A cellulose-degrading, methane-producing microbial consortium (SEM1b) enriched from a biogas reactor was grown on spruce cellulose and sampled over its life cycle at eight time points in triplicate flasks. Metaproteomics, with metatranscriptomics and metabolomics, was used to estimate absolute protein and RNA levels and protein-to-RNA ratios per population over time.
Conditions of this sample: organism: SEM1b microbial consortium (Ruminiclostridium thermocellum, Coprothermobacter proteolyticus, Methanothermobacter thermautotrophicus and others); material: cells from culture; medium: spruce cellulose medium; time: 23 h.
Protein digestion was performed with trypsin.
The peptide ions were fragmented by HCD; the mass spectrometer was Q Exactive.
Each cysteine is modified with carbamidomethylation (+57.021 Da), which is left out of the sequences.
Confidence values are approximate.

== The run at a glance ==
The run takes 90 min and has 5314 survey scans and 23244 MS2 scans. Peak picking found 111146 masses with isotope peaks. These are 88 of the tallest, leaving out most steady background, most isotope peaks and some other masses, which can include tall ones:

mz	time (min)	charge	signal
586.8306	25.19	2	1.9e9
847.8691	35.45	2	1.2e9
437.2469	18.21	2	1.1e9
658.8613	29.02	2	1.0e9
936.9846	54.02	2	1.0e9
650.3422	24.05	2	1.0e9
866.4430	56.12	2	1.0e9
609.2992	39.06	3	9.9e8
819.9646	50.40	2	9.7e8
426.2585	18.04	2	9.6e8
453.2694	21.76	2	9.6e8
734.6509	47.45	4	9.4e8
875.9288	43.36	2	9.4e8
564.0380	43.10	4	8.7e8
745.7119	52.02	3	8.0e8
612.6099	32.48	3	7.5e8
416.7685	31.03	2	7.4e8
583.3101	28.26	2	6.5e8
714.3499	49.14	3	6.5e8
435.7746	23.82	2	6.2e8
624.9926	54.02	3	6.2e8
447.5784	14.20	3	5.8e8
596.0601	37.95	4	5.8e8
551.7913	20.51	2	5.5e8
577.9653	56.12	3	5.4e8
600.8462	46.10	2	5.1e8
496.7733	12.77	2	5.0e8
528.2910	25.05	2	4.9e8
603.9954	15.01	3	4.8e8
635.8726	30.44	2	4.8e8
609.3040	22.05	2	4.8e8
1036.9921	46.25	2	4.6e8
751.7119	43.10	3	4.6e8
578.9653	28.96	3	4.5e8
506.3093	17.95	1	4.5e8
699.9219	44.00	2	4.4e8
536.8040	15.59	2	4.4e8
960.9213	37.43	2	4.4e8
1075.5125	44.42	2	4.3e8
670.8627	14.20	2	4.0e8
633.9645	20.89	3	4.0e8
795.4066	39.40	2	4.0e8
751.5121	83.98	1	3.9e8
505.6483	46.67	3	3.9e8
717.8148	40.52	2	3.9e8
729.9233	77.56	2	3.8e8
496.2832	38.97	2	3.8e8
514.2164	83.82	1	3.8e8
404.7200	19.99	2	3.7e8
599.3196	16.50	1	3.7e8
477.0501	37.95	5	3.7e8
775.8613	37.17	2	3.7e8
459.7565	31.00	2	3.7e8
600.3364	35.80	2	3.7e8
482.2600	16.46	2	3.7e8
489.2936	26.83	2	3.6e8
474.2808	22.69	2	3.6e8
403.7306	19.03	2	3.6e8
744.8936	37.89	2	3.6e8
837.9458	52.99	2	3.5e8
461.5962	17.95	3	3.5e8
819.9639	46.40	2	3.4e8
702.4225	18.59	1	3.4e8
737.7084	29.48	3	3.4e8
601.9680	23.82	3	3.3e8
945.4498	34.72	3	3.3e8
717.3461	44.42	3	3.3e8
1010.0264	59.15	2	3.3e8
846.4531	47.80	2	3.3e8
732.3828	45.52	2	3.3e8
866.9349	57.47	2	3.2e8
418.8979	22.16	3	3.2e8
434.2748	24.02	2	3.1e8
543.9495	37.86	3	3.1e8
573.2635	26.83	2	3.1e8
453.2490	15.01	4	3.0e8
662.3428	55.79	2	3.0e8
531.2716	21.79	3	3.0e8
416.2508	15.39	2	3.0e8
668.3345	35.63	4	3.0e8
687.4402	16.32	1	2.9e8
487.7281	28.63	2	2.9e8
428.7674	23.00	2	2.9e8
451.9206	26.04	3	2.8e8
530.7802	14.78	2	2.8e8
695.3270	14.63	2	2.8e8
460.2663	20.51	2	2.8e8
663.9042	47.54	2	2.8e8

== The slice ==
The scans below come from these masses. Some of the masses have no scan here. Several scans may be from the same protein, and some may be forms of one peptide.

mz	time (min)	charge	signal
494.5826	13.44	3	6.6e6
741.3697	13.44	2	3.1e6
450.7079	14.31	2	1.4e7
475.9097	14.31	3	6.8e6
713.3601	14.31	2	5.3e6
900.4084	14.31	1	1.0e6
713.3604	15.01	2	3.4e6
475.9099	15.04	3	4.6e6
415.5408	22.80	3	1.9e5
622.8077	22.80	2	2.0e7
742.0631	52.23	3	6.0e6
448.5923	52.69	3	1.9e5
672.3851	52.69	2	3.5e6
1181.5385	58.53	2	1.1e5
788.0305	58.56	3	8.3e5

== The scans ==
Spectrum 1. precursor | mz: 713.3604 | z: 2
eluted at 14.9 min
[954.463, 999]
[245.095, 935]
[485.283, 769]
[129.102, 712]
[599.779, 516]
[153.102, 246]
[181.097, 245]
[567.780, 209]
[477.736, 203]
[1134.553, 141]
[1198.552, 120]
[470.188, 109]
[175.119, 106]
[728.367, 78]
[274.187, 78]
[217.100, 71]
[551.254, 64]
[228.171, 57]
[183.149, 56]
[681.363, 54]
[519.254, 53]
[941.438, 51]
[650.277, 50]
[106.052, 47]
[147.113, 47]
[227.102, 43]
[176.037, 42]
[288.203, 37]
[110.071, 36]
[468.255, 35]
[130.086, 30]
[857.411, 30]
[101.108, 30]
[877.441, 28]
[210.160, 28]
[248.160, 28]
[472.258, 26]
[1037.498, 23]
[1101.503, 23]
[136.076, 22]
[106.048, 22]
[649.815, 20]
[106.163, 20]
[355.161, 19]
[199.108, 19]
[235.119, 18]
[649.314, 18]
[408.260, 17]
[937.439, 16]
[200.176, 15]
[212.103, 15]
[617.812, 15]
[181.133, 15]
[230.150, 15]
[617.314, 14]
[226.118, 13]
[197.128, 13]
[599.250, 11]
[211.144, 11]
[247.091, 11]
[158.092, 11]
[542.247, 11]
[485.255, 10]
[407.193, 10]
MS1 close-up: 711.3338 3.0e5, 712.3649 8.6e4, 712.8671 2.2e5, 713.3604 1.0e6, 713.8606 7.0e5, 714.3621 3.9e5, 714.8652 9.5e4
Candidate peptides:
* KVPM(+15.99)PEQDPNVR - 0.99
Peaks accounted for:
mz,ion
101.108,a(1)+
158.092,y(1)-NH3+
175.119,y(1)+
197.128,int. VP
199.108,int. PE-CO
200.176,a(2)+
210.160,b(2)-H2O+
211.144,b(2)-NH3+
212.103,int. PN
217.100,int. PM(+15.99)-CO
227.102,int. PE
228.171,b(2)+
245.095,int. PM(+15.99)
274.187,y(2)+
355.161,int. PEQ
408.260,b(4)-CH4SO+
468.255,y(4)-NH3+
470.188,int. PEQD
472.258,b(4)+
477.736,y(8)++
485.283,y(4)+
519.254,y(9)-CH4SO++
542.247,y(9)-H2O++
551.254,y(9)++
567.780,y(10)-CH4SO++
599.250,int. PM(+15.99)PEQ
599.779,y(10)++
617.314,y(11)-CH4SO++
617.812,y(11)-CH4SO++ isotope
649.314,y(11)++
649.815,y(11)++ isotope
681.363,precursor-CH4SO++
728.367,y(6)+
857.411,y(7)+
877.441,b(8)-CH4SO+
937.439,y(8)-NH3+
941.438,b(8)+
954.463,y(8)+
1037.498,y(9)-CH4SO+
1101.503,y(9)+
1134.553,y(10)-CH4SO+
1198.552,y(10)+

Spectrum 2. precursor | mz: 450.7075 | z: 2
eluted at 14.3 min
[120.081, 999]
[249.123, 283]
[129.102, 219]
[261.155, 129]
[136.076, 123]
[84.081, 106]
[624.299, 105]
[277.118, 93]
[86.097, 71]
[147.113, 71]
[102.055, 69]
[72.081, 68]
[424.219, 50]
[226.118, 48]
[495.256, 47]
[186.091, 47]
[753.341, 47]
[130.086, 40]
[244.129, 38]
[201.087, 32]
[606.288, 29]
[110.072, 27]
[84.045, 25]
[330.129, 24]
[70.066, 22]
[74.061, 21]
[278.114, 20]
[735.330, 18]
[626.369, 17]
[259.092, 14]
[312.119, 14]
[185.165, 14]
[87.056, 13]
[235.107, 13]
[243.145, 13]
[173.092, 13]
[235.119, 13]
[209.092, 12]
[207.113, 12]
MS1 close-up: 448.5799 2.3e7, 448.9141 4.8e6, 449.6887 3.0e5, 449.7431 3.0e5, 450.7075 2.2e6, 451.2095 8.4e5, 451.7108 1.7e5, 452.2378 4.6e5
Candidate peptides:
* FEEAYNK - 0.99
Peaks accounted for:
mz,ion
84.045,imm E-H2O
84.081,imm K-NH3
87.056,imm N
102.055,imm E
120.081,imm F
129.102,y(1)-H2O+
130.086,y(1)-NH3+
136.076,imm Y
147.113,y(1)+
173.092,int. EA-CO
201.087,int. EA
207.113,int. AY-CO
235.107,int. AY
243.145,y(2)-H2O+
244.129,y(2)-NH3+
249.123,a(2)+
259.092,int. EE
261.155,y(2)+
277.118,b(2)+
278.114,int. YN
312.119,int. EEA-H2O
330.129,int. EEA
424.219,y(3)+
495.256,y(4)+
606.288,y(5)-H2O+
624.299,y(5)+
735.330,y(6)-H2O+
753.341,y(6)+

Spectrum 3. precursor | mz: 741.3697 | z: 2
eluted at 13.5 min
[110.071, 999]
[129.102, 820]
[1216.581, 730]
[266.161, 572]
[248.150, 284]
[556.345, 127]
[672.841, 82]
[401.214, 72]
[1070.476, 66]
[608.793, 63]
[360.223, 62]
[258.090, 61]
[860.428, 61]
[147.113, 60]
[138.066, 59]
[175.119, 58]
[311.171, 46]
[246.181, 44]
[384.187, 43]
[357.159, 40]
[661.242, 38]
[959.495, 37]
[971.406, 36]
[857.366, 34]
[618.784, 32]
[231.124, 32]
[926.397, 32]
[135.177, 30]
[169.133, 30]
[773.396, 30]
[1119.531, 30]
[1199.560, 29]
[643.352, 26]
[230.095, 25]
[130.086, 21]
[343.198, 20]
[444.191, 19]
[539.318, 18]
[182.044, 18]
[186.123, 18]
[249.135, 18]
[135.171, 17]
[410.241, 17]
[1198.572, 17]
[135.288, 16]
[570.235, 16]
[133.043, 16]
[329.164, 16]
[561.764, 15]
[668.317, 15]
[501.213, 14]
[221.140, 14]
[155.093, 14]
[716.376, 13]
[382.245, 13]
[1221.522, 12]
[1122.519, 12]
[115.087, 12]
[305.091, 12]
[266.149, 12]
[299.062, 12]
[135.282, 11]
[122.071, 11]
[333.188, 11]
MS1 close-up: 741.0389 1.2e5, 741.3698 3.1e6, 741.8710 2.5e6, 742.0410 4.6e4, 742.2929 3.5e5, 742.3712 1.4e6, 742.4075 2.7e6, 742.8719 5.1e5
Candidate peptides:
* HKPCVSGCPVNVK - 0.99
Peaks accounted for:
mz,ion
110.071,imm H
129.102,y(1)-H2O+
130.086,y(1)-NH3+
133.043,imm C(cam)
147.113,y(1)+
230.095,int. PC-CO
246.181,y(2)+
248.150,b(2)-H2O+
249.135,b(2)-NH3+
258.090,int. PC
266.161,b(2)+
305.091,int. SGC
311.171,int. PVN
343.198,y(3)-NH3+
357.159,int. PCV
360.223,y(3)+
410.241,int. PVNV
444.191,int. PCVS
501.213,int. PCVSG
539.318,y(5)-NH3+
556.345,y(5)+
561.764,b(10)++
608.793,y(11)++
618.784,b(11)++
661.242,int. PCVSGC
668.317,b(12)++
672.841,y(12)++
716.376,y(6)+
773.396,y(7)+
860.428,y(8)+
926.397,b(8)+
959.495,y(9)+
1119.531,y(10)+
1122.519,b(10)+
1198.572,y(11)-H2O+
1199.560,y(11)-NH3+
1216.581,y(11)+

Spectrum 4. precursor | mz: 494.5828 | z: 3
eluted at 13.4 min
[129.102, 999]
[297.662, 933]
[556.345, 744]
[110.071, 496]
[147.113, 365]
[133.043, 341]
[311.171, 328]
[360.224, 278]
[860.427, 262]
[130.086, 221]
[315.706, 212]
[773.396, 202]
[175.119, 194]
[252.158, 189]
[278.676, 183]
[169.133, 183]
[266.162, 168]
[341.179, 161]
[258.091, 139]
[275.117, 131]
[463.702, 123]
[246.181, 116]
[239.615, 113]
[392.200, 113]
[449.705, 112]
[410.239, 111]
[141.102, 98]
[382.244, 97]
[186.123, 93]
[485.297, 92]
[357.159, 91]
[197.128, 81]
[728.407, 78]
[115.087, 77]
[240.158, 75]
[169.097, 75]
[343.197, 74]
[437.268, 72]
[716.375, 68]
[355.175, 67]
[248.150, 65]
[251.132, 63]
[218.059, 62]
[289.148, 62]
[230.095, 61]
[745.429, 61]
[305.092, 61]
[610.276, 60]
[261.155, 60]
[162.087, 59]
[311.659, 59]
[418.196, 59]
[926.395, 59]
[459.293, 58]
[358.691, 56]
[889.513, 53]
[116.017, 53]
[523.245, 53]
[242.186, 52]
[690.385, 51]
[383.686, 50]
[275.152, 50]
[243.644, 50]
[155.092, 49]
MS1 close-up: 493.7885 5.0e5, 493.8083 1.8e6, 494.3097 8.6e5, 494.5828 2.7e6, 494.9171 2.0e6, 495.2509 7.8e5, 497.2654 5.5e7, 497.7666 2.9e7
Same neutral mass as scan 3, at another charge and at about the same time. The peaks in common include that scan's b(8)+, y(1)+, y(2)+, y(3)+, y(5)+, y(6)+, y(7)+ and y(8)+.
Candidate peptides:
* HKPCVSGCPVNVK - 0.99
Peaks accounted for:
mz,ion
110.071,imm H
129.102,y(1)-H2O+
130.086,y(1)-NH3+
133.043,imm C(cam)
147.113,y(1)+
246.181,y(2)+
248.150,b(2)-H2O+
266.162,b(2)+
278.676,y(5)++
305.092,int. SGC
311.171,int. PVN
311.659,b(5)++
343.197,y(3)-NH3+
355.175,b(6)++
357.159,int. PCV
358.691,y(6)++
360.224,y(3)+
383.686,b(7)++
410.239,int. PVNV
459.293,y(4)+
463.702,b(8)++
523.245,b(4)+
556.345,y(5)+
610.276,b(11)-NH3++
716.375,y(6)+
773.396,y(7)+
860.427,y(8)+
926.395,b(8)+

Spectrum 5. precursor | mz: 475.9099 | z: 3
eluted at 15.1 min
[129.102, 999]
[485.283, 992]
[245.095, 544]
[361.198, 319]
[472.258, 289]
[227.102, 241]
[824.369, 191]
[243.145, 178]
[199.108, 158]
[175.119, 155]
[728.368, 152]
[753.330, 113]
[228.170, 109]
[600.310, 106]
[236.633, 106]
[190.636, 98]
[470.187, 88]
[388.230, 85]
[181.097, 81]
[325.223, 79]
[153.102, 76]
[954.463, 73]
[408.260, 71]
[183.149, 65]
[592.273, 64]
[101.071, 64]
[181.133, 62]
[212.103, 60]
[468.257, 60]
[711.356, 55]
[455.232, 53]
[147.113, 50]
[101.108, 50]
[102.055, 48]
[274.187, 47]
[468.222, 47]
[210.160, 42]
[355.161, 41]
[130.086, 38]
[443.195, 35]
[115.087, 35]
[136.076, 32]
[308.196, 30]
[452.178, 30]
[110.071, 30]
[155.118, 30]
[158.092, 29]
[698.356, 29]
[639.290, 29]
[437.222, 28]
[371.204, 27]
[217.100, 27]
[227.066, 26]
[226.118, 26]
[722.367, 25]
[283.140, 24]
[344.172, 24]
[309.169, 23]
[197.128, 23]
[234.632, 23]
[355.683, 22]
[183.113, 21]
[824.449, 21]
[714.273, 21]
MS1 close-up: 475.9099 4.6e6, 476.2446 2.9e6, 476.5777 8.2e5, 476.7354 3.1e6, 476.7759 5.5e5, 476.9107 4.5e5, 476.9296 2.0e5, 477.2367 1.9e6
The same neutral mass as scan 1, at another charge and at about the same time. Shared peaks include scan 1's b(2)+, b(4)+, y(1)+, y(2)+, y(4)+, y(6)+ and y(8)+.
Candidate peptides:
* KVPM(+15.99)PEQDPNVR - 0.99
Peaks accounted for:
mz,ion
101.071,imm Q
101.108,a(1)+
102.055,imm E
158.092,y(1)-NH3+
175.119,y(1)+
197.128,int. VP
199.108,int. PE-CO
210.160,b(2)-H2O+
212.103,int. PN
217.100,int. PM(+15.99)-CO
227.102,int. PE
228.170,b(2)+
234.632,y(4)-NH3++
236.633,b(4)++
243.145,y(4)++
245.095,int. PM(+15.99)
274.187,y(2)+
308.196,b(3)-NH3+
325.223,b(3)+
355.161,int. PEQ
355.683,y(6)-H2O++
371.204,y(3)-NH3+
388.230,y(3)+
408.260,b(4)-CH4SO+
455.232,b(4)-NH3+
468.257,y(4)-NH3+
470.187,int. PEQD
472.258,b(4)+
485.283,y(4)+
600.310,y(5)+
698.356,b(6)+
714.273,int. PM(+15.99)PEQD
728.368,y(6)+
954.463,y(8)+
Apparently also in the isolation window: KANYDWR (2+, m/z 476.74): y(2)+ 361.198, b(5)+ 592.273, y(4)+ 639.290, y(5)+ 753.330, y(6)+ 824.369

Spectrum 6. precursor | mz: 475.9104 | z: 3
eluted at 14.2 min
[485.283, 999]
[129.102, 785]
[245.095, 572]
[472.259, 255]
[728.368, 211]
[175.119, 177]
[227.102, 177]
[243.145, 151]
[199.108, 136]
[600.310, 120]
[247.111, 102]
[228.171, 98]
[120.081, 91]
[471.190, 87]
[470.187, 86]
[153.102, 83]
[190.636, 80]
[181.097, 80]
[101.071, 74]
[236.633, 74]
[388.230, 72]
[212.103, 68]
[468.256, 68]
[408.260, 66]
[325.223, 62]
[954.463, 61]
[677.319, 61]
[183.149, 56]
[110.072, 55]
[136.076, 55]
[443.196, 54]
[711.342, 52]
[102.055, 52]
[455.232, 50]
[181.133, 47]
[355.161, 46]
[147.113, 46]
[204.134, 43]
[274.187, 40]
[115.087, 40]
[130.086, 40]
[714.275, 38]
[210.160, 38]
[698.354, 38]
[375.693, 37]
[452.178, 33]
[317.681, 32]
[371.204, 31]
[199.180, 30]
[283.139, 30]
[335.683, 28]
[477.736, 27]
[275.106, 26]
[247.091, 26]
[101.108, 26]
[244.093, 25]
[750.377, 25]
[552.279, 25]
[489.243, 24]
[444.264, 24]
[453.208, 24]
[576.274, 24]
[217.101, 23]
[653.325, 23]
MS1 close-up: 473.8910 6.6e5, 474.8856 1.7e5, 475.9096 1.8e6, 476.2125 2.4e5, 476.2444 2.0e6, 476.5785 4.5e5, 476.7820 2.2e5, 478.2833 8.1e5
The same precursor as scan 5. Shared peaks include that scan's y(1)+, y(2)+, y(3)+, y(4)+, y(4)++, y(5)+, y(6)+ and y(8)+.
Candidate peptides:
* KVPM(+15.99)PEQDPNVR - 0.99
Peaks accounted for:
mz,ion
101.071,imm Q
101.108,a(1)+
102.055,imm E
175.119,y(1)+
199.108,int. PE-CO
210.160,b(2)-H2O+
212.103,int. PN
217.101,int. PM(+15.99)-CO
227.102,int. PE
228.171,b(2)+
236.633,b(4)++
243.145,y(4)++
244.093,int. QD
245.095,int. PM(+15.99)
274.187,y(2)+
325.223,b(3)+
355.161,int. PEQ
371.204,y(3)-NH3+
388.230,y(3)+
408.260,b(4)-CH4SO+
444.264,a(4)+
455.232,b(4)-NH3+
468.256,y(4)-NH3+
470.187,int. PEQD
471.190,int. PM(+15.99)PE
472.259,b(4)+
477.736,y(8)++
485.283,y(4)+
552.279,b(5)-NH3+
600.310,y(5)+
698.354,b(6)+
711.342,y(6)-NH3+
714.275,int. PM(+15.99)PEQD
728.368,y(6)+
954.463,y(8)+

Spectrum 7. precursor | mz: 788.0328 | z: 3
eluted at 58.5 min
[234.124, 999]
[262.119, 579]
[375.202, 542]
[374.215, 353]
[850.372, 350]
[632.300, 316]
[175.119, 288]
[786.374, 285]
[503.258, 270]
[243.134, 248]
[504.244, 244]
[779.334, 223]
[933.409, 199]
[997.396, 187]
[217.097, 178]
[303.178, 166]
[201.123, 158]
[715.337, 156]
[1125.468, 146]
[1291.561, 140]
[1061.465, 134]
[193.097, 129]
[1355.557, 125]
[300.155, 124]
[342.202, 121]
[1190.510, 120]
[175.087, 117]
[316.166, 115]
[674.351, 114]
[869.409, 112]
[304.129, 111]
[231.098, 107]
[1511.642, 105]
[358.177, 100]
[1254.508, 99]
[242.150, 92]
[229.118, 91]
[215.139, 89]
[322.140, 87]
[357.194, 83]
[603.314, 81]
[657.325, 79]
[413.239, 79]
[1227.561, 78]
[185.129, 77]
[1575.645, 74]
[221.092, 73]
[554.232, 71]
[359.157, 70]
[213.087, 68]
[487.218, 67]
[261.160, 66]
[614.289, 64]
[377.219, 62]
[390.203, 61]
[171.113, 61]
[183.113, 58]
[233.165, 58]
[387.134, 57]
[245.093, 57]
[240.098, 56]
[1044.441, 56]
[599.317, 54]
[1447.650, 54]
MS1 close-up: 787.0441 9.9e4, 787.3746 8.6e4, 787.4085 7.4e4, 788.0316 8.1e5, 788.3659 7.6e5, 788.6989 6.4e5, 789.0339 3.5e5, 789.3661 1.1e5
Candidate peptides:
* NFLEVALGYTEQM(+15.99)AM(+15.99)EEAQR - 0.99
Peaks accounted for:
mz,ion
171.113,int. VA
175.119,y(1)+
185.129,int. AL
193.097,int. GY-CO
201.123,int. EV-CO
213.087,int. TE-H2O
215.139,int. LE-CO
221.092,int. GY
229.118,int. EV
231.098,int. TE
233.165,int. FL-CO
234.124,a(2)+
242.150,int. ALG
243.134,int. LE
245.093,b(2)-NH3+
261.160,int. FL
262.119,b(2)+
300.155,int. EVA
303.178,y(2)+
304.129,int. GYT-H2O
322.140,int. GYT
342.202,int. LEV
357.194,b(3)-H2O+
358.177,b(3)-NH3+
359.157,int. TEQ
374.215,y(3)+
375.202,b(3)+
390.203,int. FLE
413.239,int. LEVA
487.218,b(4)-NH3+
503.258,y(4)+
504.244,b(4)+
554.232,y(9)-H2O++
603.314,b(5)+
614.289,y(5)-H2O+
632.300,y(5)+
657.325,b(6)-NH3+
674.351,b(6)+
715.337,y(6)-CH4SO+
779.334,y(6)+
786.374,y(7)-CH4SO+
850.372,y(7)+
933.409,y(8)-CH4SO+
1061.465,y(9)-CH4SO+
1125.468,y(9)+
1190.510,y(10)-CH4SO+
1254.508,y(10)+
1291.561,y(11)-CH4SO+
1355.557,y(11)+
1511.642,y(13)-CH4SO+
1575.645,y(13)+

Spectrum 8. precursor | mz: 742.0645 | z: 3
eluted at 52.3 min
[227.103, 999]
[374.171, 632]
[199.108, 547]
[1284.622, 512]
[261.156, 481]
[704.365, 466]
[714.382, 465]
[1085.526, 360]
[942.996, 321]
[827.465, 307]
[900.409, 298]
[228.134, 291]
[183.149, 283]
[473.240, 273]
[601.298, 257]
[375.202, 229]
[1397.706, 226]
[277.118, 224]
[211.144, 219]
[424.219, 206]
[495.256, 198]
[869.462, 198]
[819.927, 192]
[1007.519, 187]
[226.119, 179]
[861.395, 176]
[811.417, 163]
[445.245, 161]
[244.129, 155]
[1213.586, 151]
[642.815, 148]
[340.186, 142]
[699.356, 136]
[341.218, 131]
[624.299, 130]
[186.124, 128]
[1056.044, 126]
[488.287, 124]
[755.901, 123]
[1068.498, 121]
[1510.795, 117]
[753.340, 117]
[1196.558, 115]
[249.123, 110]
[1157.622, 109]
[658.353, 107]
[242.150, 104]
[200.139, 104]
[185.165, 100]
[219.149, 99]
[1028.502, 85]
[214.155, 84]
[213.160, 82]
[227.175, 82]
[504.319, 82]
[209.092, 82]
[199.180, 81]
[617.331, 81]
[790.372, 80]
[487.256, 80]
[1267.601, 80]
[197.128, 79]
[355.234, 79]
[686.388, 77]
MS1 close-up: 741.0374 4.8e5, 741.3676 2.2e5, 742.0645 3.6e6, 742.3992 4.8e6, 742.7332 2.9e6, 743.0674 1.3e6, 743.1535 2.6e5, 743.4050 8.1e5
Compared with scan 2, this peptide measures about 1323.77 Da heavier. The peaks in common include scan 2's y(2)+, y(3)+, y(4)+, y(5)+ and y(6)+.
Candidate peptides:
* IPEFVQLIAQGKFEEAYNK - 0.99
Peaks accounted for:
mz,ion
183.149,a(2)+
186.124,int. GK
199.108,int. PE-CO
199.180,int. LI-CO
200.139,int. VQ-CO
209.092,int. PE-H2O
211.144,b(2)+
214.155,int. QL-CO
227.103,int. PE
227.175,int. LI
228.134,int. VQ
242.150,int. QL
244.129,y(2)-NH3+
249.123,int. EF-CO
261.156,y(2)+
277.118,int. EF
340.186,b(3)+
341.218,int. VQL
355.234,int. QLI
374.171,int. PEF
375.202,int. FVQ
424.219,y(3)+
473.240,int. PEFV
487.256,b(4)+
488.287,int. FVQL
495.256,y(4)+
601.298,int. PEFVQ
624.299,y(5)+
642.815,y(11)++
686.388,a(6)+
699.356,y(12)++
704.365,y(18)+++
714.382,b(6)+
753.340,y(6)+
755.901,y(13)++
811.417,y(14)-NH3++
819.927,y(14)++
827.465,b(7)+
869.462,y(15)++
900.409,y(7)+
942.996,y(16)++
1007.519,y(17)++
1028.502,y(8)+
1056.044,y(18)++
1068.498,y(9)-NH3+
1085.526,y(9)+
1196.558,y(10)-NH3+
1213.586,y(10)+
1267.601,y(11)-NH3+
1284.622,y(11)+
1397.706,y(12)+
1510.795,y(13)+

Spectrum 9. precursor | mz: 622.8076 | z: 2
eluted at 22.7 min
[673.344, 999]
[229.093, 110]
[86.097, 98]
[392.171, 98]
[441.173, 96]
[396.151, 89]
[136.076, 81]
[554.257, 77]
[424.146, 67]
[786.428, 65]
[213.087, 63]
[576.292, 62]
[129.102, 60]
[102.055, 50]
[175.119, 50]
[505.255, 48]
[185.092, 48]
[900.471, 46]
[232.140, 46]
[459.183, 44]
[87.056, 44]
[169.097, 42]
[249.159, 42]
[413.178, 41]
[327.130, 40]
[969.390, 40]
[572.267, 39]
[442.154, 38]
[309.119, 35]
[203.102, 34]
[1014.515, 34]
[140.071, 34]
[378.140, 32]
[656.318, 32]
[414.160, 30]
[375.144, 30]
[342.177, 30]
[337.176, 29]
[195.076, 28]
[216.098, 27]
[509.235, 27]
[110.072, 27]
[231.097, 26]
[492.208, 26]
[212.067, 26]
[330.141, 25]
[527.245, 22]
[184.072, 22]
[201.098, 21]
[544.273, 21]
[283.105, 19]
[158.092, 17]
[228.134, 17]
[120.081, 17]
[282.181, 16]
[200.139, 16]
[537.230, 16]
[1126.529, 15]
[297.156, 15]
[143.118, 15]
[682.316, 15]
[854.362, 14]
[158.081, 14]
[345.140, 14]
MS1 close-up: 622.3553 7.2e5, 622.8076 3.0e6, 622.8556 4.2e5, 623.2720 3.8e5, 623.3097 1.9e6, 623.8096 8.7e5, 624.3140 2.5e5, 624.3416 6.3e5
Candidate peptides:
* ETNNLPAICGR - 0.99
Peaks accounted for:
mz,ion
86.097,imm L/I
87.056,imm N
102.055,a(1)+
158.092,y(1)-NH3+
169.097,int. PA
175.119,y(1)+
200.139,int. NL-CO
201.098,int. NN-CO
203.102,a(2)+
213.087,b(2)-H2O+
216.098,int. TN
228.134,int. NL
229.093,int. NN
231.097,b(2)+
232.140,y(2)+
282.181,int. LPA
327.130,b(3)-H2O+
330.141,int. TNN
337.176,y(6)++
342.177,int. NNL
345.140,b(3)+
375.144,y(3)-NH3+
392.171,y(3)+
441.173,b(4)-H2O+
442.154,b(4)-NH3+
459.183,b(4)+
505.255,y(4)+
544.273,a(5)+
554.257,b(5)-H2O+
572.267,b(5)+
576.292,y(5)+
656.318,y(6)-NH3+
673.344,y(6)+
786.428,y(7)+
900.471,y(8)+
1014.515,y(9)+

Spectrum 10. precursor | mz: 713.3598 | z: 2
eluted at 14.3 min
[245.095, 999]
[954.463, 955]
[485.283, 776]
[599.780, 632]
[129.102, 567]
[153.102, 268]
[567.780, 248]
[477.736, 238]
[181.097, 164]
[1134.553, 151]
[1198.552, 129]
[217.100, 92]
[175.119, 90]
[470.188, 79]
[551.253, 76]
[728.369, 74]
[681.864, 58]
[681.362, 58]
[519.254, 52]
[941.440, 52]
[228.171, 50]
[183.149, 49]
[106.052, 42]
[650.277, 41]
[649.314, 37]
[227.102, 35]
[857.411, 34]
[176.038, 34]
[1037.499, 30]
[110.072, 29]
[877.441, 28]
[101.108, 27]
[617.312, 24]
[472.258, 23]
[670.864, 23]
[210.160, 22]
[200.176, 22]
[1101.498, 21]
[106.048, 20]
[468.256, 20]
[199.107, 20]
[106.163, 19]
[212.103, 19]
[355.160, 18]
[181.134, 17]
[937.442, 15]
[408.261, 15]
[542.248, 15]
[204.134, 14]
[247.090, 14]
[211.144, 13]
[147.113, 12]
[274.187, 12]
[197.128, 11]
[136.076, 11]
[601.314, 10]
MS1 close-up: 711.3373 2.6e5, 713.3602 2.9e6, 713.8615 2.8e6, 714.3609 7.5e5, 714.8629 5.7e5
Same precursor as scan 1. Shared peaks include scan 1's y(7)+, y(8)+, y(8)++, y(9)+, y(9)++, y(10)+, y(10)++ and y(11)++.
Candidate peptides:
* KVPM(+15.99)PEQDPNVR - 0.99
Peaks accounted for:
mz,ion
101.108,a(1)+
175.119,y(1)+
197.128,int. VP
199.107,int. PE-CO
200.176,a(2)+
210.160,b(2)-H2O+
211.144,b(2)-NH3+
212.103,int. PN
217.100,int. PM(+15.99)-CO
227.102,int. PE
228.171,b(2)+
245.095,int. PM(+15.99)
274.187,y(2)+
355.160,int. PEQ
408.261,b(4)-CH4SO+
468.256,y(4)-NH3+
470.188,int. PEQD
472.258,b(4)+
477.736,y(8)++
485.283,y(4)+
519.254,y(9)-CH4SO++
542.248,y(9)-H2O++
551.253,y(9)++
567.780,y(10)-CH4SO++
599.780,y(10)++
617.312,y(11)-CH4SO++
649.314,y(11)++
681.362,precursor-CH4SO++
681.864,precursor-CH4SO++ isotope
728.369,y(6)+
857.411,y(7)+
877.441,b(8)-CH4SO+
937.442,y(8)-NH3+
941.440,b(8)+
954.463,y(8)+
1037.499,y(9)-CH4SO+
1101.498,y(9)+
1134.553,y(10)-CH4SO+
1198.552,y(10)+

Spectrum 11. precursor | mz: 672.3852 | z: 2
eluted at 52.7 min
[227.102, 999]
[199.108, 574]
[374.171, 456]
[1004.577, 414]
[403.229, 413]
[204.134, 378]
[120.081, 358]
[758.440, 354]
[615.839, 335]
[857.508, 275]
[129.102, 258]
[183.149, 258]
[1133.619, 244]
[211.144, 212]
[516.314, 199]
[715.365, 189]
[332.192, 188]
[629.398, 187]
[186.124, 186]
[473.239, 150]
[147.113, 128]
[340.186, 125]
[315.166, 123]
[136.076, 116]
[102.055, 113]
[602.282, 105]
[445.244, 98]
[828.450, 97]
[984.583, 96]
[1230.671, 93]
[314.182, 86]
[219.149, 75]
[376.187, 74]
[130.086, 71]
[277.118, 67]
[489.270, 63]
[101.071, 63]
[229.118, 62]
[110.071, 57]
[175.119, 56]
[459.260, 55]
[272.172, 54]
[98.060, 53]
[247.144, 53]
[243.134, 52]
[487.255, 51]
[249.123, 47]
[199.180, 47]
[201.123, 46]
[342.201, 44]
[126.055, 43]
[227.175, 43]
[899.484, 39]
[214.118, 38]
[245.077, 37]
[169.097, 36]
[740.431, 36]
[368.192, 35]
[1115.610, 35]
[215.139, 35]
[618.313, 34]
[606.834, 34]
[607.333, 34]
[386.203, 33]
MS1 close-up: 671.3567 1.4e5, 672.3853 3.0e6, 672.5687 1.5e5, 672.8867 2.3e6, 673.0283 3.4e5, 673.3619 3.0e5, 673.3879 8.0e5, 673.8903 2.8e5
Relative to scan 8, the neutral mass is about 880.42 Da lighter. Shared peaks include that scan's b(2)+, b(3)+ and b(4)+. Shifted by that mass, divided by the ion's charge: scan 8's y(18)++ to 615.839 (y(11)++ here).
Candidate peptides:
* IPEFVQ(+0.98)LIAQGK - 0.99
Peaks accounted for:
mz,ion
101.071,imm Q
102.055,imm E
120.081,imm F
129.102,y(1)-H2O+
130.086,y(1)-NH3+
147.113,y(1)+
183.149,a(2)+
186.124,y(2)-H2O+
199.108,int. PE-CO
199.180,int. LI-CO
201.123,int. VQ(+0.98)-CO
204.134,y(2)+
211.144,b(2)+
215.139,int. Q(+0.98)L-CO
219.149,int. FV-CO
227.102,int. PE
227.175,int. LI
229.118,int. VQ(+0.98)
243.134,int. Q(+0.98)L
247.144,int. FV
249.123,int. EF-CO
277.118,int. EF
314.182,y(3)-H2O+
315.166,y(3)-NH3+
332.192,y(3)+
340.186,b(3)+
342.201,int. VQ(+0.98)L
374.171,int. PEF
376.187,int. EFV
386.203,y(4)-NH3+
403.229,y(4)+
459.260,a(4)+
473.239,int. PEFV
487.255,b(4)+
489.270,int. FVQ(+0.98)L
516.314,y(5)+
602.282,int. PEFVQ(+0.98)
606.834,y(11)-H2O++
607.333,y(11)-H2O++ isotope
615.839,y(11)++
629.398,y(6)+
715.365,b(6)+
758.440,y(7)+
828.450,b(7)+
857.508,y(8)+
1004.577,y(9)+
1115.610,y(10)-H2O+
1133.619,y(10)+
1230.671,y(11)+

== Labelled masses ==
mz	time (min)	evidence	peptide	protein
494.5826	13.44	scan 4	HKPCVSGCPVNVK	Glutamate synthase (NADPH), homotetrameric (A3DCD1)
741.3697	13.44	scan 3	HKPCVSGCPVNVK	Glutamate synthase (NADPH), homotetrameric (A3DCD1)
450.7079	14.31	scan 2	FEEAYNK	Glutamate synthase (NADPH), homotetrameric (A3DCD1)
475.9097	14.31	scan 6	KVPM(+15.99)PEQDPNVR	Glutamate synthase (NADPH), homotetrameric (A3DCD1)
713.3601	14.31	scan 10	KVPM(+15.99)PEQDPNVR	Glutamate synthase (NADPH), homotetrameric (A3DCD1)
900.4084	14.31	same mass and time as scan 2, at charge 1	FEEAYNK	Glutamate synthase (NADPH), homotetrameric (A3DCD1)
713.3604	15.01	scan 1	KVPM(+15.99)PEQDPNVR	Glutamate synthase (NADPH), homotetrameric (A3DCD1)
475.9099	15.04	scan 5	KVPM(+15.99)PEQDPNVR	Glutamate synthase (NADPH), homotetrameric (A3DCD1)
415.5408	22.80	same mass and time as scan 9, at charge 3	ETNNLPAICGR	Glutamate synthase (NADPH), homotetrameric (A3DCD1)
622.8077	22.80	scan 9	ETNNLPAICGR	Glutamate synthase (NADPH), homotetrameric (A3DCD1)
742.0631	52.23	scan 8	IPEFVQLIAQGKFEEAYNK	Glutamate synthase (NADPH), homotetrameric (A3DCD1)
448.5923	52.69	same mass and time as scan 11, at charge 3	IPEFVQ(+0.98)LIAQGK	Glutamate synthase (NADPH), homotetrameric (A3DCD1)
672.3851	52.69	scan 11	IPEFVQ(+0.98)LIAQGK	Glutamate synthase (NADPH), homotetrameric (A3DCD1)
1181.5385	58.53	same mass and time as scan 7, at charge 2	NFLEVALGYTEQM(+15.99)AM(+15.99)EEAQR	Glutamate synthase (NADPH), homotetrameric (A3DCD1)
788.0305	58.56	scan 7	NFLEVALGYTEQM(+15.99)AM(+15.99)EEAQR	Glutamate synthase (NADPH), homotetrameric (A3DCD1)

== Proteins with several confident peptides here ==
- Scans 1, 2, 3, 4, 5, 6, 7, 8, 9, 10 and 11: 7 peptides of Glutamate synthase (NADPH), homotetrameric (Cthe_0372, A3DCD1, Acetivibrio thermocellus). These scans cover residues 8-19, 22-41, 47-78 and 81-91 of its 464 residues.